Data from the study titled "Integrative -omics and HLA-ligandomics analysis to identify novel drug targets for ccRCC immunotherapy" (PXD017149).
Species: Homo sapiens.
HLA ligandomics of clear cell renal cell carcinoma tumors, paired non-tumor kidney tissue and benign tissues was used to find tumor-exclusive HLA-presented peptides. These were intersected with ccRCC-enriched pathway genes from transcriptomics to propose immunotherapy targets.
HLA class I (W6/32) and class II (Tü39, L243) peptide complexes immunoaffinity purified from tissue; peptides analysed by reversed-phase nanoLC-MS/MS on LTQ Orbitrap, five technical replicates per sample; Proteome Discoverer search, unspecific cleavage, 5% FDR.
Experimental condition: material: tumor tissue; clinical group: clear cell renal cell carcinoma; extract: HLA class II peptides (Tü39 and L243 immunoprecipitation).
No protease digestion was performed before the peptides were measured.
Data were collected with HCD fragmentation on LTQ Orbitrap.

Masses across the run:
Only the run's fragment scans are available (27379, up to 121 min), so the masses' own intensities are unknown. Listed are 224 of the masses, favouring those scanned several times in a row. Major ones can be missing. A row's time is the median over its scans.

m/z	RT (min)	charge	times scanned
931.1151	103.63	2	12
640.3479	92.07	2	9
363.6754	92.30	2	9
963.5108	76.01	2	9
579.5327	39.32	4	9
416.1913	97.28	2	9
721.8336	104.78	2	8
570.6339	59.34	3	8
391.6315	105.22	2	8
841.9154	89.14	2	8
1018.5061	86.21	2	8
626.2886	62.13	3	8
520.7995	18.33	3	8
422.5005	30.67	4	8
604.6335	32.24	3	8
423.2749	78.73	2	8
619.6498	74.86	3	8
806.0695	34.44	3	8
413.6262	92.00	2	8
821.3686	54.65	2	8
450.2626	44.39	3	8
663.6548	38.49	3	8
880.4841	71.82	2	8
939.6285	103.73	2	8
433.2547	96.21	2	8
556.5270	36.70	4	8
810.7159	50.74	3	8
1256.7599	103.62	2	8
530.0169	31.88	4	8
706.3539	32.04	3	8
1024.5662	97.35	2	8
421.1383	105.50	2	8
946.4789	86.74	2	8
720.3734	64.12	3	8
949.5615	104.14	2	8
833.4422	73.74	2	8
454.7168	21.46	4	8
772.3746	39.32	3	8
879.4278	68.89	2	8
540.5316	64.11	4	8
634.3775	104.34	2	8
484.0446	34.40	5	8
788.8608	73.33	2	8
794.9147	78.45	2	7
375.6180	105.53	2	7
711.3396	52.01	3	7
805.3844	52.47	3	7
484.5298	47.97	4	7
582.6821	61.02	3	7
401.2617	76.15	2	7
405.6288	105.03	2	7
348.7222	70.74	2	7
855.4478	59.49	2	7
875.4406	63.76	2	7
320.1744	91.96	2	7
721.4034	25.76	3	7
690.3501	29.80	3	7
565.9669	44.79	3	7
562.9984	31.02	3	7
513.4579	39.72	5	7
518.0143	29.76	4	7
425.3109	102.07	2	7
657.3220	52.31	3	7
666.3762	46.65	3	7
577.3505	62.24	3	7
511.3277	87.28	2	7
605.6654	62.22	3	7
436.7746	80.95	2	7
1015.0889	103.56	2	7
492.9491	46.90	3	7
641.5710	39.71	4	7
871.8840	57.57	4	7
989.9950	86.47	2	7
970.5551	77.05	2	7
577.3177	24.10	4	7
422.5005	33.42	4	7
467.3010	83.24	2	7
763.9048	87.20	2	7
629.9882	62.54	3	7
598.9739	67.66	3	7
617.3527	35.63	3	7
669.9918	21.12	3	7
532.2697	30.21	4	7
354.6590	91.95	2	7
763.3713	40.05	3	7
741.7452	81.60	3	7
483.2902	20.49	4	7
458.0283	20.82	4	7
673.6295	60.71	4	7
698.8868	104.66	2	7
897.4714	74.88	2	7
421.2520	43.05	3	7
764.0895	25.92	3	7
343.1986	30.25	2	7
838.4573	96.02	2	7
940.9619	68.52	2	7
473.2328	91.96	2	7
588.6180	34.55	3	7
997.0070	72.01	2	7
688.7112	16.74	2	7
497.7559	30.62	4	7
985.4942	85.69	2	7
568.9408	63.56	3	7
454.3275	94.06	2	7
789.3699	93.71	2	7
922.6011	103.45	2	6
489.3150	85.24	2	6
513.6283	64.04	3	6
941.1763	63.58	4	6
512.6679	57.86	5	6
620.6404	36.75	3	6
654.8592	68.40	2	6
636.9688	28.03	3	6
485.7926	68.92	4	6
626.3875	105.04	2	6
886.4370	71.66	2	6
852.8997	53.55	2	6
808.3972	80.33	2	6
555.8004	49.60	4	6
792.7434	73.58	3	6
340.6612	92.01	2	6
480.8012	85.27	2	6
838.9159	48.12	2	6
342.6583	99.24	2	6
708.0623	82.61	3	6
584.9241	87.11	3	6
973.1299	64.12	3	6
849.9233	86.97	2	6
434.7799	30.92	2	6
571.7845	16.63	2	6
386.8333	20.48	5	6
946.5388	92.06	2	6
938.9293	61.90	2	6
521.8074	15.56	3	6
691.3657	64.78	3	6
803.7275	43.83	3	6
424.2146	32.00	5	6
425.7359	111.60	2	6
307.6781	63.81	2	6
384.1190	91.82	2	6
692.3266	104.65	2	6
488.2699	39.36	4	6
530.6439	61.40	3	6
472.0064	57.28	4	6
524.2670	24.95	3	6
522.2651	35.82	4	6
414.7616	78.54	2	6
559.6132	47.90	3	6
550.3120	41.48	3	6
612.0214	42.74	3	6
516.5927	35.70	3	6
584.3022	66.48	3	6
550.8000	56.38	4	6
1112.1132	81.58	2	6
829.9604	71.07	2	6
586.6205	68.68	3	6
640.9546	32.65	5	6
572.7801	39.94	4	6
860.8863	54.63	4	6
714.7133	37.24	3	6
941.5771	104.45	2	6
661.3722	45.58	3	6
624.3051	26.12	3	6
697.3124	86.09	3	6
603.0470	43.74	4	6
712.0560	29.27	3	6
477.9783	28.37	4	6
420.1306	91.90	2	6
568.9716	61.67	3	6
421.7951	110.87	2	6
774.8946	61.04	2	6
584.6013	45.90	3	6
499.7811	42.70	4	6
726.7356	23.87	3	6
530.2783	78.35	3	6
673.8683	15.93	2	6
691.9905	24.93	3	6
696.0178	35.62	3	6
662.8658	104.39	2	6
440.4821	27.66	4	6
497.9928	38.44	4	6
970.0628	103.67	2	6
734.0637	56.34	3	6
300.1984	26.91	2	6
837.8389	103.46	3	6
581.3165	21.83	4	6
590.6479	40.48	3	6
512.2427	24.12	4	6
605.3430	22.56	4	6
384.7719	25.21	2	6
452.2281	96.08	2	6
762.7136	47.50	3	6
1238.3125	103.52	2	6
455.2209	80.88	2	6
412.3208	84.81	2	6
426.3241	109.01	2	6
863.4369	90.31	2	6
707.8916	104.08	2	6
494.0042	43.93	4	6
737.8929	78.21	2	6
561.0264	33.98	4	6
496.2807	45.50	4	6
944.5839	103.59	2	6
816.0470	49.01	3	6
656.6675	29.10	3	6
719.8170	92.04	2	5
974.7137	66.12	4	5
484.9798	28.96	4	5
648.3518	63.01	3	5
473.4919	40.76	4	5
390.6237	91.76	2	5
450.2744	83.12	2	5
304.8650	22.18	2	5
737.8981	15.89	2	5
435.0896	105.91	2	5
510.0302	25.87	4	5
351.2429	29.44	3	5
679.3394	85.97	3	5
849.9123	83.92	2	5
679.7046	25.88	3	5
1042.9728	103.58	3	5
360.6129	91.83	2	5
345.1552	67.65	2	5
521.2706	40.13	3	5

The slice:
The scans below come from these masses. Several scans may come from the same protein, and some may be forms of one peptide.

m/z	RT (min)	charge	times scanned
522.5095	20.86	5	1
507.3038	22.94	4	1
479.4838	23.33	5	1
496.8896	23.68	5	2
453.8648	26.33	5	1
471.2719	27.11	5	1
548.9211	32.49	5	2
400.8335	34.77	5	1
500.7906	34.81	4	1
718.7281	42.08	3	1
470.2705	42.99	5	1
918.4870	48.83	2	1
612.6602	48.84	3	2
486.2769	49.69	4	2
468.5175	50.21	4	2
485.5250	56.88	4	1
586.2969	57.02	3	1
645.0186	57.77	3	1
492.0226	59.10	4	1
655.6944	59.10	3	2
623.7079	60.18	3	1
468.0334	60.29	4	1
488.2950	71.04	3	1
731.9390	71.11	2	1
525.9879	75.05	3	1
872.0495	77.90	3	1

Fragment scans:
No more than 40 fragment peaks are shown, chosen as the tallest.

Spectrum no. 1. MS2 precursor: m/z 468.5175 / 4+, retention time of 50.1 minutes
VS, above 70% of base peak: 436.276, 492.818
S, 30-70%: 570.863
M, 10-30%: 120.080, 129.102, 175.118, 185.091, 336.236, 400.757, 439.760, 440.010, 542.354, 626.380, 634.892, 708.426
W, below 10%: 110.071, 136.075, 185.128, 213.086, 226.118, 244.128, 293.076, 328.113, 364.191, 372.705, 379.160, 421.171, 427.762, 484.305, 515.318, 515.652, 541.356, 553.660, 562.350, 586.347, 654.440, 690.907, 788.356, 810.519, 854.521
Call: DPDKFQGVIAELKVRR, probability 99%
Protein: Collagen alpha-1(XVIII) chain (COL18A1, P39060)
Annotation: {"120.080": "imm F", "175.118": "y1", "185.091": "a2", "185.128": "IA internal", "213.086": "b2", "244.128": "DK internal", "328.113": "b3", "336.236": "y5^2", "400.757": "y6^2", "427.762": "y7-NH3^2", "436.276": "y7^2", "439.760": "y15^4", "440.010": "y15^4 M+1", "484.305": "y8-NH3^2", "492.818": "y8^2", "515.318": "y13^3", "515.652": "y13^3 M+1", "541.356": "y4-NH3", "542.354": "y9^2", "553.660": "y14^3", "562.350": "y10-NH3^2", "570.863": "y10^2", "626.380": "y11-NH3^2", "634.892": "y11^2", "654.440": "y5-NH3", "708.426": "y12^2", "788.356": "b7", "854.521": "y7-NH3"}

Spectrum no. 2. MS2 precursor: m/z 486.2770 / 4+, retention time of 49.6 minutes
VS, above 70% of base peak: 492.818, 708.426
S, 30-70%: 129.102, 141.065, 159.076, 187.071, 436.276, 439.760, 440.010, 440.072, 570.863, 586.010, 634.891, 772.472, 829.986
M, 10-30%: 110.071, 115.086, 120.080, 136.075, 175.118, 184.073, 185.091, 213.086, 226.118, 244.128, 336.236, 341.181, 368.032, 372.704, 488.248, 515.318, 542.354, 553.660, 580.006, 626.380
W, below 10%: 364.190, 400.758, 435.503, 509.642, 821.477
Relative to scan 1, this peptide measures about 71.04 Da heavier. Shared peaks include that scan's y8^2, y9^2, y10^2, y11^2, y12^2, y13^3, y14^3 and y15^4.
Call: ADPDKFQGVIAELKVRR, probability 99%
Protein: Collagen alpha-1(XVIII) chain (COL18A1, P39060)
Annotation: {"120.080": "imm F", "159.076": "a2", "175.118": "y1", "185.091": "DP-CO internal", "187.071": "b2", "213.086": "DP internal", "244.128": "DK internal", "336.236": "y5^2", "341.181": "PDK internal", "400.758": "y6^2", "436.276": "y7^2", "439.760": "y15^4", "440.010": "y15^4 M+1", "488.248": "PDKF internal", "492.818": "y8^2", "515.318": "y13^3", "542.354": "y9^2", "553.660": "y14^3", "570.863": "y10^2", "586.010": "y15^3", "626.380": "y11-NH3^2", "634.891": "y11^2", "708.426": "y12^2", "772.472": "y13^2", "821.477": "y14-NH3^2", "829.986": "y14^2"}

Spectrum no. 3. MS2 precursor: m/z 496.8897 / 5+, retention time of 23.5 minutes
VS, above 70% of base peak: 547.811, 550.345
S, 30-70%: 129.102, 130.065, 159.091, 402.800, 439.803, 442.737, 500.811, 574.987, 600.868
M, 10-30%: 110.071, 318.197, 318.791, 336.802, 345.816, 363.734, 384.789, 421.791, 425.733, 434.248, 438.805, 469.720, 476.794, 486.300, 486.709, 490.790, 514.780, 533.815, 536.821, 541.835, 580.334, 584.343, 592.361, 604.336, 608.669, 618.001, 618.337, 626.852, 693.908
Call: SKRNPRQINWTVLYRRKHK, probability 90%
Protein: Large ribosomal subunit protein eL24 (RPL24, P83731)
Annotation: {"110.071": "imm H", "129.102": "y1-H2O", "159.091": "imm W", "425.733": "b7-NH3^2", "434.248": "b7^2", "490.790": "b8^2", "500.811": "y7^2", "541.835": "y8-NH3^2", "547.811": "b9^2", "550.345": "y8^2", "592.361": "y9-NH3^2", "600.868": "y9^2", "693.908": "y10^2"}

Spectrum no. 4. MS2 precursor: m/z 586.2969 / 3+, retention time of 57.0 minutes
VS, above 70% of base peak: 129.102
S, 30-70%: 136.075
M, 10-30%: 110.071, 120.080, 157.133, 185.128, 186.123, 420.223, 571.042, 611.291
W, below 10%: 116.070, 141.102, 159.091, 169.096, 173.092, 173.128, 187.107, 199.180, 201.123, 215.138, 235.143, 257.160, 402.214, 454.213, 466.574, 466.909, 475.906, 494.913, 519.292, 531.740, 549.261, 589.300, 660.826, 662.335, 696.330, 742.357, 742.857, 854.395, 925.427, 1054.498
Call: no peptide assigned

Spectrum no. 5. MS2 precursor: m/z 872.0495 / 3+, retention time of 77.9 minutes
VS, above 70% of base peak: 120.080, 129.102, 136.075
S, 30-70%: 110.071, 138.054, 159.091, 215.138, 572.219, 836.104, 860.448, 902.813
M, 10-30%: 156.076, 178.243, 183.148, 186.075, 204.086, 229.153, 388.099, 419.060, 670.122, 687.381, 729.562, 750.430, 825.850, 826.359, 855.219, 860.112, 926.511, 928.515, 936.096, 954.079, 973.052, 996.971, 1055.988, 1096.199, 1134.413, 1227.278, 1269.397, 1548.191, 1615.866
Call: unknown

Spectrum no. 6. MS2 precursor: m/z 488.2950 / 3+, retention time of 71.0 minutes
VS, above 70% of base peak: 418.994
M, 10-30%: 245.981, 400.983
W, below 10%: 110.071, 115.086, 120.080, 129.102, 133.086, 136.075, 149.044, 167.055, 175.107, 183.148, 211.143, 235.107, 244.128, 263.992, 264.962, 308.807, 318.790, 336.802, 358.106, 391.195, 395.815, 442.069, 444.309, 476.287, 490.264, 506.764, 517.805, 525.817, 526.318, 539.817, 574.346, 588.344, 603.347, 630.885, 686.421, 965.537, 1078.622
Call: KDFVLKYALPLVG, probability 90%
Protein: Protein disulfide-isomerase A4 (PDIA4, P13667)
Annotation: {"120.080": "imm F", "136.075": "imm Y", "175.107": "y2", "244.128": "b2", "391.195": "b3", "490.264": "b4", "539.817": "b9^2", "588.344": "b10^2", "603.347": "b5", "965.537": "b8", "1078.622": "b9"}

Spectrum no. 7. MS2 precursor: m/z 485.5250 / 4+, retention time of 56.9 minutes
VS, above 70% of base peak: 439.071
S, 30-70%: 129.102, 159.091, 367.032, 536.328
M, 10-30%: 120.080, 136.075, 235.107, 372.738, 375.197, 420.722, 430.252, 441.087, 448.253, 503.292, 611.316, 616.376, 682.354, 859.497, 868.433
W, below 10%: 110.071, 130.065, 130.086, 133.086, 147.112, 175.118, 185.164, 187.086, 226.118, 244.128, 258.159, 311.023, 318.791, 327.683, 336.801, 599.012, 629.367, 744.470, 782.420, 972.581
Call: VKVYIQQLVEGLHYLH, probability 60%
Protein: Obscurin (OBSCN, Q5VST9), if the peptide is right
Annotation: {"110.071": "imm H", "136.075": "imm Y", "430.252": "b7^2", "503.292": "b13^3", "536.328": "b9^2", "629.367": "b11^2", "682.354": "y5", "859.497": "b7", "868.433": "y7", "972.581": "b8"}

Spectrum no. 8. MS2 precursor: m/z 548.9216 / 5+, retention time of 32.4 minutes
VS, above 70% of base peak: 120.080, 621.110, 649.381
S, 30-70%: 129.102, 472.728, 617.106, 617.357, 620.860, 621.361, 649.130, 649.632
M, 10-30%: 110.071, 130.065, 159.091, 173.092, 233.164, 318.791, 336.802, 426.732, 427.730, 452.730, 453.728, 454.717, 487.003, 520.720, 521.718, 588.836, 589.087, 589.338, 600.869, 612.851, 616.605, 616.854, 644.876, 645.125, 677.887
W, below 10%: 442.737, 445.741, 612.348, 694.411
Compared with scan 3, the neutral mass is about 260.16 Da heavier. Recurring here: scan 3's y9^2. Moved by the same mass, divided by the ion's charge: that scan's b8^2 to 620.860 (b10^2 here), b9^2 to 677.887 (b11^2 here).
Call: FLSKRNPRQINWTVLYRRKHK, probability 60%
Protein: Large ribosomal subunit protein eL24 (RPL24, P83731), if the peptide is right
Annotation: {"110.071": "imm H", "120.080": "imm F", "129.102": "y1-H2O", "159.091": "imm W", "233.164": "a2", "600.869": "y9^2", "612.348": "b10-NH3^2", "620.860": "b10^2", "621.361": "b10^2 M+1", "677.887": "b11^2"}

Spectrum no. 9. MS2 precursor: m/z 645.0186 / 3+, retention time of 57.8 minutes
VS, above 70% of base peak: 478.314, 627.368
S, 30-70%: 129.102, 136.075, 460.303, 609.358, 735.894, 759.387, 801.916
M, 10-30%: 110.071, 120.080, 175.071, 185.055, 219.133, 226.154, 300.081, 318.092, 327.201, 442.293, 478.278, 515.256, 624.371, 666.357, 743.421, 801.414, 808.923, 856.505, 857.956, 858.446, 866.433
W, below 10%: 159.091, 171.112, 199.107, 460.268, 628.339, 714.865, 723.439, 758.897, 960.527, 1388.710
Call: TPKPTVVWYRNQMLIS, probability 90%
Protein: Inactive tyrosine-protein kinase 7 (PTK7, Q13308)
Annotation: {"136.075": "imm Y", "159.091": "imm W", "171.112": "a2", "199.107": "b2", "219.133": "y2", "327.201": "b3", "624.371": "b6", "723.439": "b7", "735.894": "b12^2", "801.414": "b13^2", "801.916": "b13^2 M+1", "857.956": "b14^2"}

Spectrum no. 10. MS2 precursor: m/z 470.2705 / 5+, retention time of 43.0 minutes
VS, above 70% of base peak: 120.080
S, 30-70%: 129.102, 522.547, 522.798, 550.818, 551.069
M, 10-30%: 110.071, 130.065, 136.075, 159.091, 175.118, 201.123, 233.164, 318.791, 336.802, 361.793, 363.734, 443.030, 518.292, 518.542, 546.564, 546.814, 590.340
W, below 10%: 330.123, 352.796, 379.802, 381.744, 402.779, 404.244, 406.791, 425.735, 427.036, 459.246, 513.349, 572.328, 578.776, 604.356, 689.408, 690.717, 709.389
Call: FLSKRNPRQINWTVLYRR, probability 60%
Protein: Large ribosomal subunit protein eL24 (RPL24, P83731), if the peptide is right
Annotation: {"120.080": "imm F", "136.075": "imm Y", "159.091": "imm W", "175.118": "y1", "233.164": "a2", "404.244": "y6^2", "590.340": "y4-NH3", "689.408": "y5-NH3"}

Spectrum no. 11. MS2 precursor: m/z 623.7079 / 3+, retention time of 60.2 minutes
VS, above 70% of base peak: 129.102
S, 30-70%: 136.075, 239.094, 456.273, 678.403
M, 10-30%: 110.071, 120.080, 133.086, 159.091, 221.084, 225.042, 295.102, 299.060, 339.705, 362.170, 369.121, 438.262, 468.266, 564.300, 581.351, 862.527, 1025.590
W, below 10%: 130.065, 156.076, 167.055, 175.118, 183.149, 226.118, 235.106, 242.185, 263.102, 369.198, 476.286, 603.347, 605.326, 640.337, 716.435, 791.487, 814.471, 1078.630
Call: IKDFVLKYALPLVGHR, probability 99%
Protein: Protein disulfide-isomerase A4 (PDIA4, P13667)
Annotation: {"110.071": "imm H", "120.080": "imm F", "136.075": "imm Y", "175.118": "y1", "235.106": "YA internal", "242.185": "b2", "263.102": "DF internal", "339.705": "y6^2", "362.170": "DFV internal", "369.198": "y3", "468.266": "y4", "476.286": "LKYA internal", "581.351": "y5", "603.347": "b5", "678.403": "y6", "716.435": "b6", "791.487": "y7", "814.471": "y14^2", "862.527": "y8", "1025.590": "y9", "1078.630": "b9"}

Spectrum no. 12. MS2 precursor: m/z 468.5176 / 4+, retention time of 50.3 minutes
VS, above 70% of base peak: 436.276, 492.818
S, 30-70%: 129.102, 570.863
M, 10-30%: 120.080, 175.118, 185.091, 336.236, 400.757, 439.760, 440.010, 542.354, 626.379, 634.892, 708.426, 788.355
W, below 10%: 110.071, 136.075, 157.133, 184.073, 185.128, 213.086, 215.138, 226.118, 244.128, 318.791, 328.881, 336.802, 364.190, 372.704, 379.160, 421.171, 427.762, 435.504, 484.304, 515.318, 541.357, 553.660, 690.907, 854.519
Same precursor as scan 1 and at about the same time. The peaks in common include that scan's y8^2, y9^2, y10^2, y11^2, y12^2, y13^3, y14^3 and y15^4.
Call: DPDKFQGVIAELKVRR, probability 99%
Protein: Collagen alpha-1(XVIII) chain (COL18A1, P39060)
Annotation: {"120.080": "imm F", "157.133": "IA-CO internal", "175.118": "y1", "185.091": "a2", "185.128": "IA internal", "213.086": "b2", "244.128": "DK internal", "328.881": "y8^3", "336.236": "y5^2", "400.757": "y6^2", "427.762": "y7-NH3^2", "436.276": "y7^2", "439.760": "y15^4", "440.010": "y15^4 M+1", "484.304": "y8-NH3^2", "492.818": "y8^2", "515.318": "y13^3", "541.357": "y4-NH3", "542.354": "y9^2", "553.660": "y14^3", "570.863": "y10^2", "626.379": "y11-NH3^2", "634.892": "y11^2", "708.426": "y12^2", "788.355": "b7", "854.519": "y7-NH3"}

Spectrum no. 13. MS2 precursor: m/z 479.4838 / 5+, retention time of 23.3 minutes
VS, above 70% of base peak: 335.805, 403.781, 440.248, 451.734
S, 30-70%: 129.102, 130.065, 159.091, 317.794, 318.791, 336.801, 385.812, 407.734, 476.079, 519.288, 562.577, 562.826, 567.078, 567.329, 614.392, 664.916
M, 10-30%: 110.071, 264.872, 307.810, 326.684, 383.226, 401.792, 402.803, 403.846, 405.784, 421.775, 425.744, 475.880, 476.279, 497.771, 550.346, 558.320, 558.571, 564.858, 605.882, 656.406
Call: RNPRQINWTVLYRRKHKK, probability 90%
Protein: Large ribosomal subunit protein eL24 (RPL24, P83731)
Annotation: {"110.071": "imm H", "129.102": "y1-H2O", "159.091": "imm W", "326.684": "b5^2", "383.226": "b6^2", "440.248": "b7^2", "475.880": "precursor-H2O^5", "476.079": "precursor-NH3^5", "476.279": "precursor-NH3^5 M+1", "564.858": "y8^2", "605.882": "y9-NH3^2", "614.392": "y9^2", "656.406": "y10-NH3^2", "664.916": "y10^2"}

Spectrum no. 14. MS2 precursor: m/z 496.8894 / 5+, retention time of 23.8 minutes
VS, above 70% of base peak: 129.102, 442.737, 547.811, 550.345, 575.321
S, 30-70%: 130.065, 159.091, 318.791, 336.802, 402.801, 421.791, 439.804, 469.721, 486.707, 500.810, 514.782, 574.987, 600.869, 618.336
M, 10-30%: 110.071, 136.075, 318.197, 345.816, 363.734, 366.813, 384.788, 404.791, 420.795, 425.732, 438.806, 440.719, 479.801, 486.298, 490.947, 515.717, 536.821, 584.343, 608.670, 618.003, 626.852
The same precursor as scan 3 and at about the same time. Shared peaks include that scan's b9^2, y7^2, y8^2 and y9^2.
Call: SKRNPRQINWTVLYRRKHK, probability 60%
Protein: Large ribosomal subunit protein eL24 (RPL24, P83731), if the peptide is right
Annotation: {"110.071": "imm H", "129.102": "y1-H2O", "136.075": "imm Y", "159.091": "imm W", "425.732": "b7-NH3^2", "500.810": "y7^2", "547.811": "b9^2", "550.345": "y8^2", "600.869": "y9^2"}

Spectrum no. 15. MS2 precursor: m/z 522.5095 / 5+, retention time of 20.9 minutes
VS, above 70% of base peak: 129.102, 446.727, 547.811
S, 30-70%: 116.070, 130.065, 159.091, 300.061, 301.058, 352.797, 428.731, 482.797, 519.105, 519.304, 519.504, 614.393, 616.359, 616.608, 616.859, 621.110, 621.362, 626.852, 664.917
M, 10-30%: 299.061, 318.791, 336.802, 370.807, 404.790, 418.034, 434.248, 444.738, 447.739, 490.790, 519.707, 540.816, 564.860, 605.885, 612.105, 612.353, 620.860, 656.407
Relative to scan 3, the neutral mass is about 128.10 Da heavier. Shared peaks include that scan's b7^2, b8^2 and b9^2. Moved by the same mass, divided by the ion's charge: scan 3's y7^2 to 564.860 (y8^2 here), y8^2 to 614.393 (y9^2 here), y9^2 to 664.917 (y10^2 here).
Call: SKRNPRQINWTVLYRRKHKK, probability 90%
Protein: Large ribosomal subunit protein eL24 (RPL24, P83731)
Annotation: {"129.102": "y1-H2O", "159.091": "imm W", "434.248": "b7^2", "490.790": "b8^2", "519.105": "precursor-NH3^5", "519.304": "precursor-NH3^5 M+1", "519.504": "precursor-NH3^5 M+2", "519.707": "precursor-NH3^5 M+3", "547.811": "b9^2", "564.860": "y8^2", "605.885": "y9-NH3^2", "614.393": "y9^2", "656.407": "y10-NH3^2", "664.917": "y10^2"}

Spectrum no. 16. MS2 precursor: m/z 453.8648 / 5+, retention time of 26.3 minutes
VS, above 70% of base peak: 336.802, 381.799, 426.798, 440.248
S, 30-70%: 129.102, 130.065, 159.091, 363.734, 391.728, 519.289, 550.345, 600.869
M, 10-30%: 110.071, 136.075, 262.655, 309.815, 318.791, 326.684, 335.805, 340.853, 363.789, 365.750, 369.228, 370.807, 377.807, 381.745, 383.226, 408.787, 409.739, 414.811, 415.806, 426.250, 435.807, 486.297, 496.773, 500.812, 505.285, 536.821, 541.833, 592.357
Compared with scan 13, the neutral mass is about 128.09 Da lighter. Recurring here: that scan's b5^2, b6^2 and b7^2. Moved by the same mass, divided by the ion's charge: that scan's y8^2 to 500.812 (y7^2 here), y9^2 to 550.345 (y8^2 here), y10^2 to 600.869 (y9^2 here).
Call: RNPRQINWTVLYRRKHK, probability 90%
Protein: Large ribosomal subunit protein eL24 (RPL24, P83731)
Annotation: {"110.071": "imm H", "129.102": "y1-H2O", "136.075": "imm Y", "159.091": "imm W", "262.655": "b4^2", "326.684": "b5^2", "383.226": "b6^2", "440.248": "b7^2", "500.812": "y7^2", "541.833": "y8-NH3^2", "550.345": "y8^2", "592.357": "y9-NH3^2", "600.869": "y9^2"}

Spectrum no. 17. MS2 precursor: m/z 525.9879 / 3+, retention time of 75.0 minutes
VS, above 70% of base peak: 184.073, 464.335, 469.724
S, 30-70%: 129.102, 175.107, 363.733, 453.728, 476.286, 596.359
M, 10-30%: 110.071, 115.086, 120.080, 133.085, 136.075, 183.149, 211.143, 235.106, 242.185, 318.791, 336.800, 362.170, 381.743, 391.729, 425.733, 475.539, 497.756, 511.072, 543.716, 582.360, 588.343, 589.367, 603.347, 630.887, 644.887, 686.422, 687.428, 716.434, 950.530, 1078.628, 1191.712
Relative to scan 6, the neutral mass is about 113.08 Da heavier. Shared peaks include scan 6's y2. Moved by the same mass, divided by the ion's charge: that scan's b4 to 603.347 (b5 here), b5 to 716.434 (b6 here), b8 to 1078.628 (b9 here), b9 to 1191.712 (b10 here), b9^2 to 596.359 (b10^2 here).
Call: IKDFVLKYALPLVG, probability 99%
Protein: Protein disulfide-isomerase A4 (PDIA4, P13667)
Annotation: {"120.080": "imm F", "136.075": "imm Y", "175.107": "y2", "242.185": "b2", "362.170": "DFV internal", "476.286": "LKYA internal", "596.359": "b10^2", "603.347": "b5", "644.887": "b11^2", "716.434": "b6", "1078.628": "b9", "1191.712": "b10"}

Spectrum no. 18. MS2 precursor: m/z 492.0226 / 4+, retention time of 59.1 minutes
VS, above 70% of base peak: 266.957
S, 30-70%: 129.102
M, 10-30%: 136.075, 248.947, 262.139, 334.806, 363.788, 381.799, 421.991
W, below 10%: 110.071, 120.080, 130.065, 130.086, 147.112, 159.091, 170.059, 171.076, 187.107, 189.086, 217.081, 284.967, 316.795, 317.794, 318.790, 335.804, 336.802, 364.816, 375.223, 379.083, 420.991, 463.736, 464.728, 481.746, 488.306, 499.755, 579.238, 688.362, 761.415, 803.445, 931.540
Call: TDVKIQWYKDSLLLDK, probability 99%
Protein: Interleukin-1 receptor type 2 (IL1R2, P27930)
Annotation: {"129.102": "y1-H2O", "130.086": "y1-NH3", "136.075": "imm Y", "147.112": "y1", "159.091": "imm W", "189.086": "a2", "217.081": "b2", "262.139": "y2", "375.223": "y3", "488.306": "y4", "761.415": "y12^2", "803.445": "y7", "931.540": "y8"}

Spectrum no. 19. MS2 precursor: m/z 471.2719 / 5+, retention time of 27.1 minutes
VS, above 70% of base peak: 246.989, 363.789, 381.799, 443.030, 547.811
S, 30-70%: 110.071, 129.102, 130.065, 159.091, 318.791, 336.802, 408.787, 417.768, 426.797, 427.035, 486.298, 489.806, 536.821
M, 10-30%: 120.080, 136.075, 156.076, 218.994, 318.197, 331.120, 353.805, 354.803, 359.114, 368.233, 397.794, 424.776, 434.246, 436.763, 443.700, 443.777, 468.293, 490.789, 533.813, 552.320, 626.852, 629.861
Against scan 3, the neutral mass is about 128.09 Da lighter. Shared peaks include that scan's b7^2, b8^2 and b9^2. Shifted by that mass, divided by the ion's charge: scan 3's y7^2 to 436.763 (y6^2 here), y8^2 to 486.298 (y7^2 here), y9^2 to 536.821 (y8^2 here), y10^2 to 629.861 (y9^2 here).
Call: SKRNPRQINWTVLYRRKH, probability 90%
Protein: Large ribosomal subunit protein eL24 (RPL24, P83731)
Annotation: {"110.071": "imm H", "136.075": "imm Y", "156.076": "y1", "159.091": "imm W", "434.246": "b7^2", "436.763": "y6^2", "486.298": "y7^2", "490.789": "b8^2", "536.821": "y8^2", "547.811": "b9^2", "629.861": "y9^2"}

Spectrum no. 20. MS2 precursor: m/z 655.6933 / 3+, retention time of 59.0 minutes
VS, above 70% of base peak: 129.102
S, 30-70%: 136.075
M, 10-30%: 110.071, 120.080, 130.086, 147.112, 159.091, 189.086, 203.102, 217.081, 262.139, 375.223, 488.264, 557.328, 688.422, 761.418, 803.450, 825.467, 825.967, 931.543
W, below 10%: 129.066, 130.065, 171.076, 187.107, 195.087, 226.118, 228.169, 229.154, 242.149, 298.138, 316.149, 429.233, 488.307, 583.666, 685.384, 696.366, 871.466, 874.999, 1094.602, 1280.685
Same neutral mass as scan 18, at another charge and at about the same time. The peaks in common include that scan's b2, y1, y2, y3, y4, y7, y8 and y12^2.
Call: TDVKIQWYKDSLLLDK, probability 99%
Protein: Interleukin-1 receptor type 2 (IL1R2, P27930)
Annotation: {"129.102": "y1-H2O", "130.086": "y1-NH3", "136.075": "imm Y", "147.112": "y1", "159.091": "imm W", "189.086": "a2", "217.081": "b2", "228.169": "VK internal", "242.149": "IQ internal", "262.139": "y2", "298.138": "b3-H2O", "316.149": "b3", "375.223": "y3", "429.233": "DSLL internal", "488.307": "y4", "557.328": "b5", "583.666": "y14^3", "685.384": "b6", "688.422": "y6", "696.366": "y11-NH3^2", "761.418": "y12^2", "803.450": "y7", "825.467": "y13^2", "825.967": "y13^2 M+1", "871.466": "b7", "874.999": "y14^2", "931.543": "y8", "1094.602": "y9", "1280.685": "y10"}

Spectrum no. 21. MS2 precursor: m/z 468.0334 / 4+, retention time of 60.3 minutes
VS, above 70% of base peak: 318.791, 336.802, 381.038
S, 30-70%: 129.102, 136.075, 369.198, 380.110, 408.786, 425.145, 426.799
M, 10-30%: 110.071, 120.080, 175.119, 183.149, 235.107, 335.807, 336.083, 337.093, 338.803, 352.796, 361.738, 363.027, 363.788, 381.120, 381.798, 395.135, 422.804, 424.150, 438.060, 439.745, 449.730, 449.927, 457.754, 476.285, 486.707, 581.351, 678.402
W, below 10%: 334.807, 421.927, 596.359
The same neutral mass as scan 11, at another charge and at about the same time. Recurring here: that scan's y1, y3, y5 and y6.
Call: IKDFVLKYALPLVGHR, probability 90%
Protein: Protein disulfide-isomerase A4 (PDIA4, P13667)
Annotation: {"110.071": "imm H", "120.080": "imm F", "136.075": "imm Y", "175.119": "y1", "369.198": "y3", "581.351": "y5", "596.359": "b10^2", "678.402": "y6"}

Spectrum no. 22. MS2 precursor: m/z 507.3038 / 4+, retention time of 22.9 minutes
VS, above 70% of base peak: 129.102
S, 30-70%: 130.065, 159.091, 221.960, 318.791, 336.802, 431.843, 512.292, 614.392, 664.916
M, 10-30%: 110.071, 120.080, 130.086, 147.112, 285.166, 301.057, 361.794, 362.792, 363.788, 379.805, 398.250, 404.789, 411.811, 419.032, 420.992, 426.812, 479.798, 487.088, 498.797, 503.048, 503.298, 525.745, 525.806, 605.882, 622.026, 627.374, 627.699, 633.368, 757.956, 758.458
Call: RQINWTVLYRRKHKK, probability 90%
Protein: Large ribosomal subunit protein eL24 (RPL24, P83731)
Annotation: {"110.071": "imm H", "129.102": "y1-H2O", "130.086": "y1-NH3", "147.112": "y1", "159.091": "imm W", "285.166": "b2", "398.250": "b3", "503.048": "precursor-NH3^4", "503.298": "precursor-NH3^4 M+1", "512.292": "b4", "605.882": "y9-NH3^2", "614.392": "y9^2", "664.916": "y10^2", "757.956": "y11^2", "758.458": "y11^2 M+1"}

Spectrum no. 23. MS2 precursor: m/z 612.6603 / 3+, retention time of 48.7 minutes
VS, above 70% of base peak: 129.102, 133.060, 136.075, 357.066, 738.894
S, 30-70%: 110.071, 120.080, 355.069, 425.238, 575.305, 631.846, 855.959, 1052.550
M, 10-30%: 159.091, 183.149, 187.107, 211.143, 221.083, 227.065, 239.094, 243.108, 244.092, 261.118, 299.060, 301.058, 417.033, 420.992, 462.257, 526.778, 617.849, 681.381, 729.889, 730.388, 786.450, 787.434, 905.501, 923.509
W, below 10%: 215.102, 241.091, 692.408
Call: KPVNTFVHEPLVDVQN, probability 99%
Protein: Ribonuclease pancreatic (RNASE1, P07998)
Annotation: {"110.071": "imm H", "120.080": "imm F", "133.060": "y1", "183.149": "PL-CO internal", "187.107": "VD-CO internal", "211.143": "PL internal", "215.102": "VD internal", "243.108": "y2-H2O", "244.092": "y2-NH3", "261.118": "y2", "425.238": "PLVD internal", "462.257": "b8^2", "526.778": "b9^2", "575.305": "b10^2", "631.846": "b11^2", "681.381": "b12^2", "729.889": "b13-H2O^2", "730.388": "b13-H2O^2 M+1", "738.894": "b13^2", "786.450": "b7", "905.501": "b8-H2O", "923.509": "b8", "1052.550": "b9"}

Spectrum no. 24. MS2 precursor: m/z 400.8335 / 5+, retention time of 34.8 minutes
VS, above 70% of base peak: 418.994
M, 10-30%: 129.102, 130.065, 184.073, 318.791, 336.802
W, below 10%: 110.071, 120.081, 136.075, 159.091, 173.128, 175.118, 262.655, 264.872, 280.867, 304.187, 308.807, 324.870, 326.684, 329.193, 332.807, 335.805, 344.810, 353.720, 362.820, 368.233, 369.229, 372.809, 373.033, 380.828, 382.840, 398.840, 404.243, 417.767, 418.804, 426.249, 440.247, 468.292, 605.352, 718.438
Against scan 16, the neutral mass is about 265.16 Da lighter. The peaks in common include scan 16's b4^2, b5^2 and b7^2. Moved by the same mass, divided by the ion's charge: scan 16's y7^2 to 368.233 (y5^2 here), y8^2 to 417.767 (y6^2 here), y9^2 to 468.292 (y7^2 here).
Call: RNPRQINWTVLYRRK, probability 90%
Protein: Large ribosomal subunit protein eL24 (RPL24, P83731)
Annotation: {"129.102": "y1-H2O", "136.075": "imm Y", "159.091": "imm W", "262.655": "b4^2", "326.684": "b5^2", "368.233": "y5^2", "417.767": "y6^2", "440.247": "b7^2", "468.292": "y7^2", "605.352": "y4-NH3", "718.438": "y5-NH3"}

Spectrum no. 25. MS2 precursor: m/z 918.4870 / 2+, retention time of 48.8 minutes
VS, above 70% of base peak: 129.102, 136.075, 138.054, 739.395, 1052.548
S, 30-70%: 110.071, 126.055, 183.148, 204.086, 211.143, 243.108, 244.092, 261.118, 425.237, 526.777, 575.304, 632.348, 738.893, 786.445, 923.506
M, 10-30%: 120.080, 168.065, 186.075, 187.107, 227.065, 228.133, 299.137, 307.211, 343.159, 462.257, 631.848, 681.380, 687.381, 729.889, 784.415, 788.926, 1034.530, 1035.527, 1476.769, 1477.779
Same neutral mass as scan 23, in a different charge state and at about the same time. Recurring here: that scan's b8^2, b9, b9^2, b10^2, b11^2, b12^2, b13^2 and y2.
Call: KPVNTFVHEPLVDVQN, probability 99%
Protein: Ribonuclease pancreatic (RNASE1, P07998)
Annotation: {"110.071": "imm H", "120.080": "imm F", "183.148": "PL-CO internal", "211.143": "PL internal", "228.133": "VQ internal", "243.108": "y2-H2O", "244.092": "y2-NH3", "261.118": "y2", "307.211": "b3-H2O", "343.159": "y3-NH3", "425.237": "PLVD internal", "462.257": "b8^2", "526.777": "b9^2", "575.304": "b10^2", "631.848": "b11^2", "632.348": "b11^2 M+1", "681.380": "b12^2", "687.381": "b6", "729.889": "b13-H2O^2", "738.893": "b13^2", "739.395": "b13^2 M+1", "784.415": "y7", "786.445": "b7", "923.506": "b8", "1034.530": "b9-H2O", "1035.527": "b9-NH3", "1052.548": "b9", "1476.769": "b13", "1477.779": "b13 M+1"}

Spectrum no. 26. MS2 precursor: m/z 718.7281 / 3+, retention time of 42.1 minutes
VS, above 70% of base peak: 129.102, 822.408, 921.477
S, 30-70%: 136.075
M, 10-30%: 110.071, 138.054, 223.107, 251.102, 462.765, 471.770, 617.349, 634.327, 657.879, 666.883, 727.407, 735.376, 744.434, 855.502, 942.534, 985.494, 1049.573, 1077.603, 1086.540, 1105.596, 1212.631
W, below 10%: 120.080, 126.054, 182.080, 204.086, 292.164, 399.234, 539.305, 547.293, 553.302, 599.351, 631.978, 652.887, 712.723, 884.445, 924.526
Call: [Acetyl]-SIRVTQKSYKVSTSGPRAF, probability 99%
Protein: Keratin, type II cytoskeletal 8 (KRT8, P05787) (or a close relative)
Annotation: {"120.080": "imm F", "136.075": "imm Y", "223.107": "SY-CO internal", "251.102": "SY internal", "292.164": "YK internal", "399.234": "b3", "462.765": "b8-H2O^2", "471.770": "b8^2", "547.293": "y5", "553.302": "b9^2", "599.351": "b5", "617.349": "b10^2", "634.327": "y6", "657.879": "b11-H2O^2", "666.883": "b11^2", "712.723": "precursor-H2O^3", "727.407": "b6", "735.376": "y7", "822.408": "y8", "855.502": "b7", "921.477": "y9", "924.526": "b8-H2O", "942.534": "b8", "1049.573": "y10", "1077.603": "a9", "1105.596": "b9", "1212.631": "y11"}

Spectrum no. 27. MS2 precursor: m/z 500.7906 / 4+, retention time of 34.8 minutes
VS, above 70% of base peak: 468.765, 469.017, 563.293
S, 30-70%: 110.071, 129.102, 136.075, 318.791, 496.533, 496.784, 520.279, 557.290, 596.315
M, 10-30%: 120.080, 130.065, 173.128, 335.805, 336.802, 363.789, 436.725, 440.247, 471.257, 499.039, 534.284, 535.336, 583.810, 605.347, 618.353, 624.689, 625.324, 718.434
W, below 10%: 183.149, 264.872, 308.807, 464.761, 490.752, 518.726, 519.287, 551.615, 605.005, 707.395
Call: RNPRQINWTVLYRRK, probability 60%
Protein: Large ribosomal subunit protein eL24 (RPL24, P83731), if the peptide is right
Annotation: {"129.102": "y1-H2O", "136.075": "imm Y", "440.247": "b7^2", "496.533": "precursor-NH3^4", "496.784": "precursor-NH3^4 M+1", "583.810": "b9^2", "605.347": "y4-NH3", "618.353": "y9^2", "718.434": "y5-NH3"}

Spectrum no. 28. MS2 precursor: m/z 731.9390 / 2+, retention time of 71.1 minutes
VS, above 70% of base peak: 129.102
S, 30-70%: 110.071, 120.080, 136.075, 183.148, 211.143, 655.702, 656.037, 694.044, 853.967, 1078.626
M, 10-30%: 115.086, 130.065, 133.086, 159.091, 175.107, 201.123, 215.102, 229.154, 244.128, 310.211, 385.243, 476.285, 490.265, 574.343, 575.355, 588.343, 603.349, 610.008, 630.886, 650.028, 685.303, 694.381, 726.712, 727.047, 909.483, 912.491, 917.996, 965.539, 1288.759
The same neutral mass as scan 6, in a different charge state and at about the same time. Shared peaks include that scan's b2, b4, b5, b8, b9, b10^2 and y2.
Call: KDFVLKYALPLVG, probability 99%
Protein: Protein disulfide-isomerase A4 (PDIA4, P13667)
Annotation: {"120.080": "imm F", "136.075": "imm Y", "175.107": "y2", "244.128": "b2", "310.211": "PLV internal", "385.243": "y4", "476.285": "LKYA internal", "490.265": "b4", "575.355": "a5", "588.343": "b10^2", "603.349": "b5", "965.539": "b8", "1078.626": "b9", "1288.759": "b11"}

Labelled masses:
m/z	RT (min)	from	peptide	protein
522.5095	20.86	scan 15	SKRNPRQINWTVLYRRKHKK	RPL24
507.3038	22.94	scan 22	RQINWTVLYRRKHKK	RPL24
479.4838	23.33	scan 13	RNPRQINWTVLYRRKHKK	RPL24
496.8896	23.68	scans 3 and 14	SKRNPRQINWTVLYRRKHK	RPL24
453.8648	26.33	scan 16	RNPRQINWTVLYRRKHK	RPL24
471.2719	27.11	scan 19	SKRNPRQINWTVLYRRKH	RPL24
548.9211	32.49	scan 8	FLSKRNPRQINWTVLYRRKHK (uncertain)	RPL24, if the peptide is right
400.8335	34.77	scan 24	RNPRQINWTVLYRRK	RPL24
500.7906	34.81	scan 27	RNPRQINWTVLYRRK (uncertain)	RPL24, if the peptide is right
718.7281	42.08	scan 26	[Acetyl]-SIRVTQKSYKVSTSGPRAF	KRT8 (or a close relative)
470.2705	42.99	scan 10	FLSKRNPRQINWTVLYRR (uncertain)	RPL24, if the peptide is right
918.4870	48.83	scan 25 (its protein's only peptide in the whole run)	KPVNTFVHEPLVDVQN	RNASE1 (rests on one peptide)
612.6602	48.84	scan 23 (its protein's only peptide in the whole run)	KPVNTFVHEPLVDVQN	RNASE1 (rests on one peptide)
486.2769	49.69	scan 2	ADPDKFQGVIAELKVRR	COL18A1
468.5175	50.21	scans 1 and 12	DPDKFQGVIAELKVRR	COL18A1
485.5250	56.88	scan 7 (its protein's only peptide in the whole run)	VKVYIQQLVEGLHYLH (uncertain)	OBSCN, if the peptide is right (rests on one peptide)
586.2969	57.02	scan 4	no label	-
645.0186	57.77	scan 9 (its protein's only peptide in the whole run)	TPKPTVVWYRNQMLIS	PTK7 (rests on one peptide)
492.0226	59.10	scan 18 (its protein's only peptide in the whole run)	TDVKIQWYKDSLLLDK	IL1R2 (rests on one peptide)
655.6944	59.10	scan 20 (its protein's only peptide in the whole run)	TDVKIQWYKDSLLLDK	IL1R2 (rests on one peptide)
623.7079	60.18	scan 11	IKDFVLKYALPLVGHR	PDIA4
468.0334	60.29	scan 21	IKDFVLKYALPLVGHR	PDIA4
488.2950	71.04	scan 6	KDFVLKYALPLVG	PDIA4
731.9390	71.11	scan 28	KDFVLKYALPLVG	PDIA4
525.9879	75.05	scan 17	IKDFVLKYALPLVG	PDIA4
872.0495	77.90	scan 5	no label	-

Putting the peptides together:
- Scans 1, 2 and 12: 2 peptides of Collagen alpha-1(XVIII) chain (COL18A1, P39060). These scans cover residues 626-642 of its 1754 residues.
- Scans 3, 13, 15, 16, 19, 22 and 24: 7 peptides of Large ribosomal subunit protein eL24 (RPL24, P83731). These scans cover residues 42-61 of its 157 residues. Scans 8, 10, 14 and 27 may belong here too.
- Scans 6, 11, 17, 21 and 28: 3 peptides of Protein disulfide-isomerase A4 (PDIA4, P13667). These scans cover residues 385-400 of its 645 residues.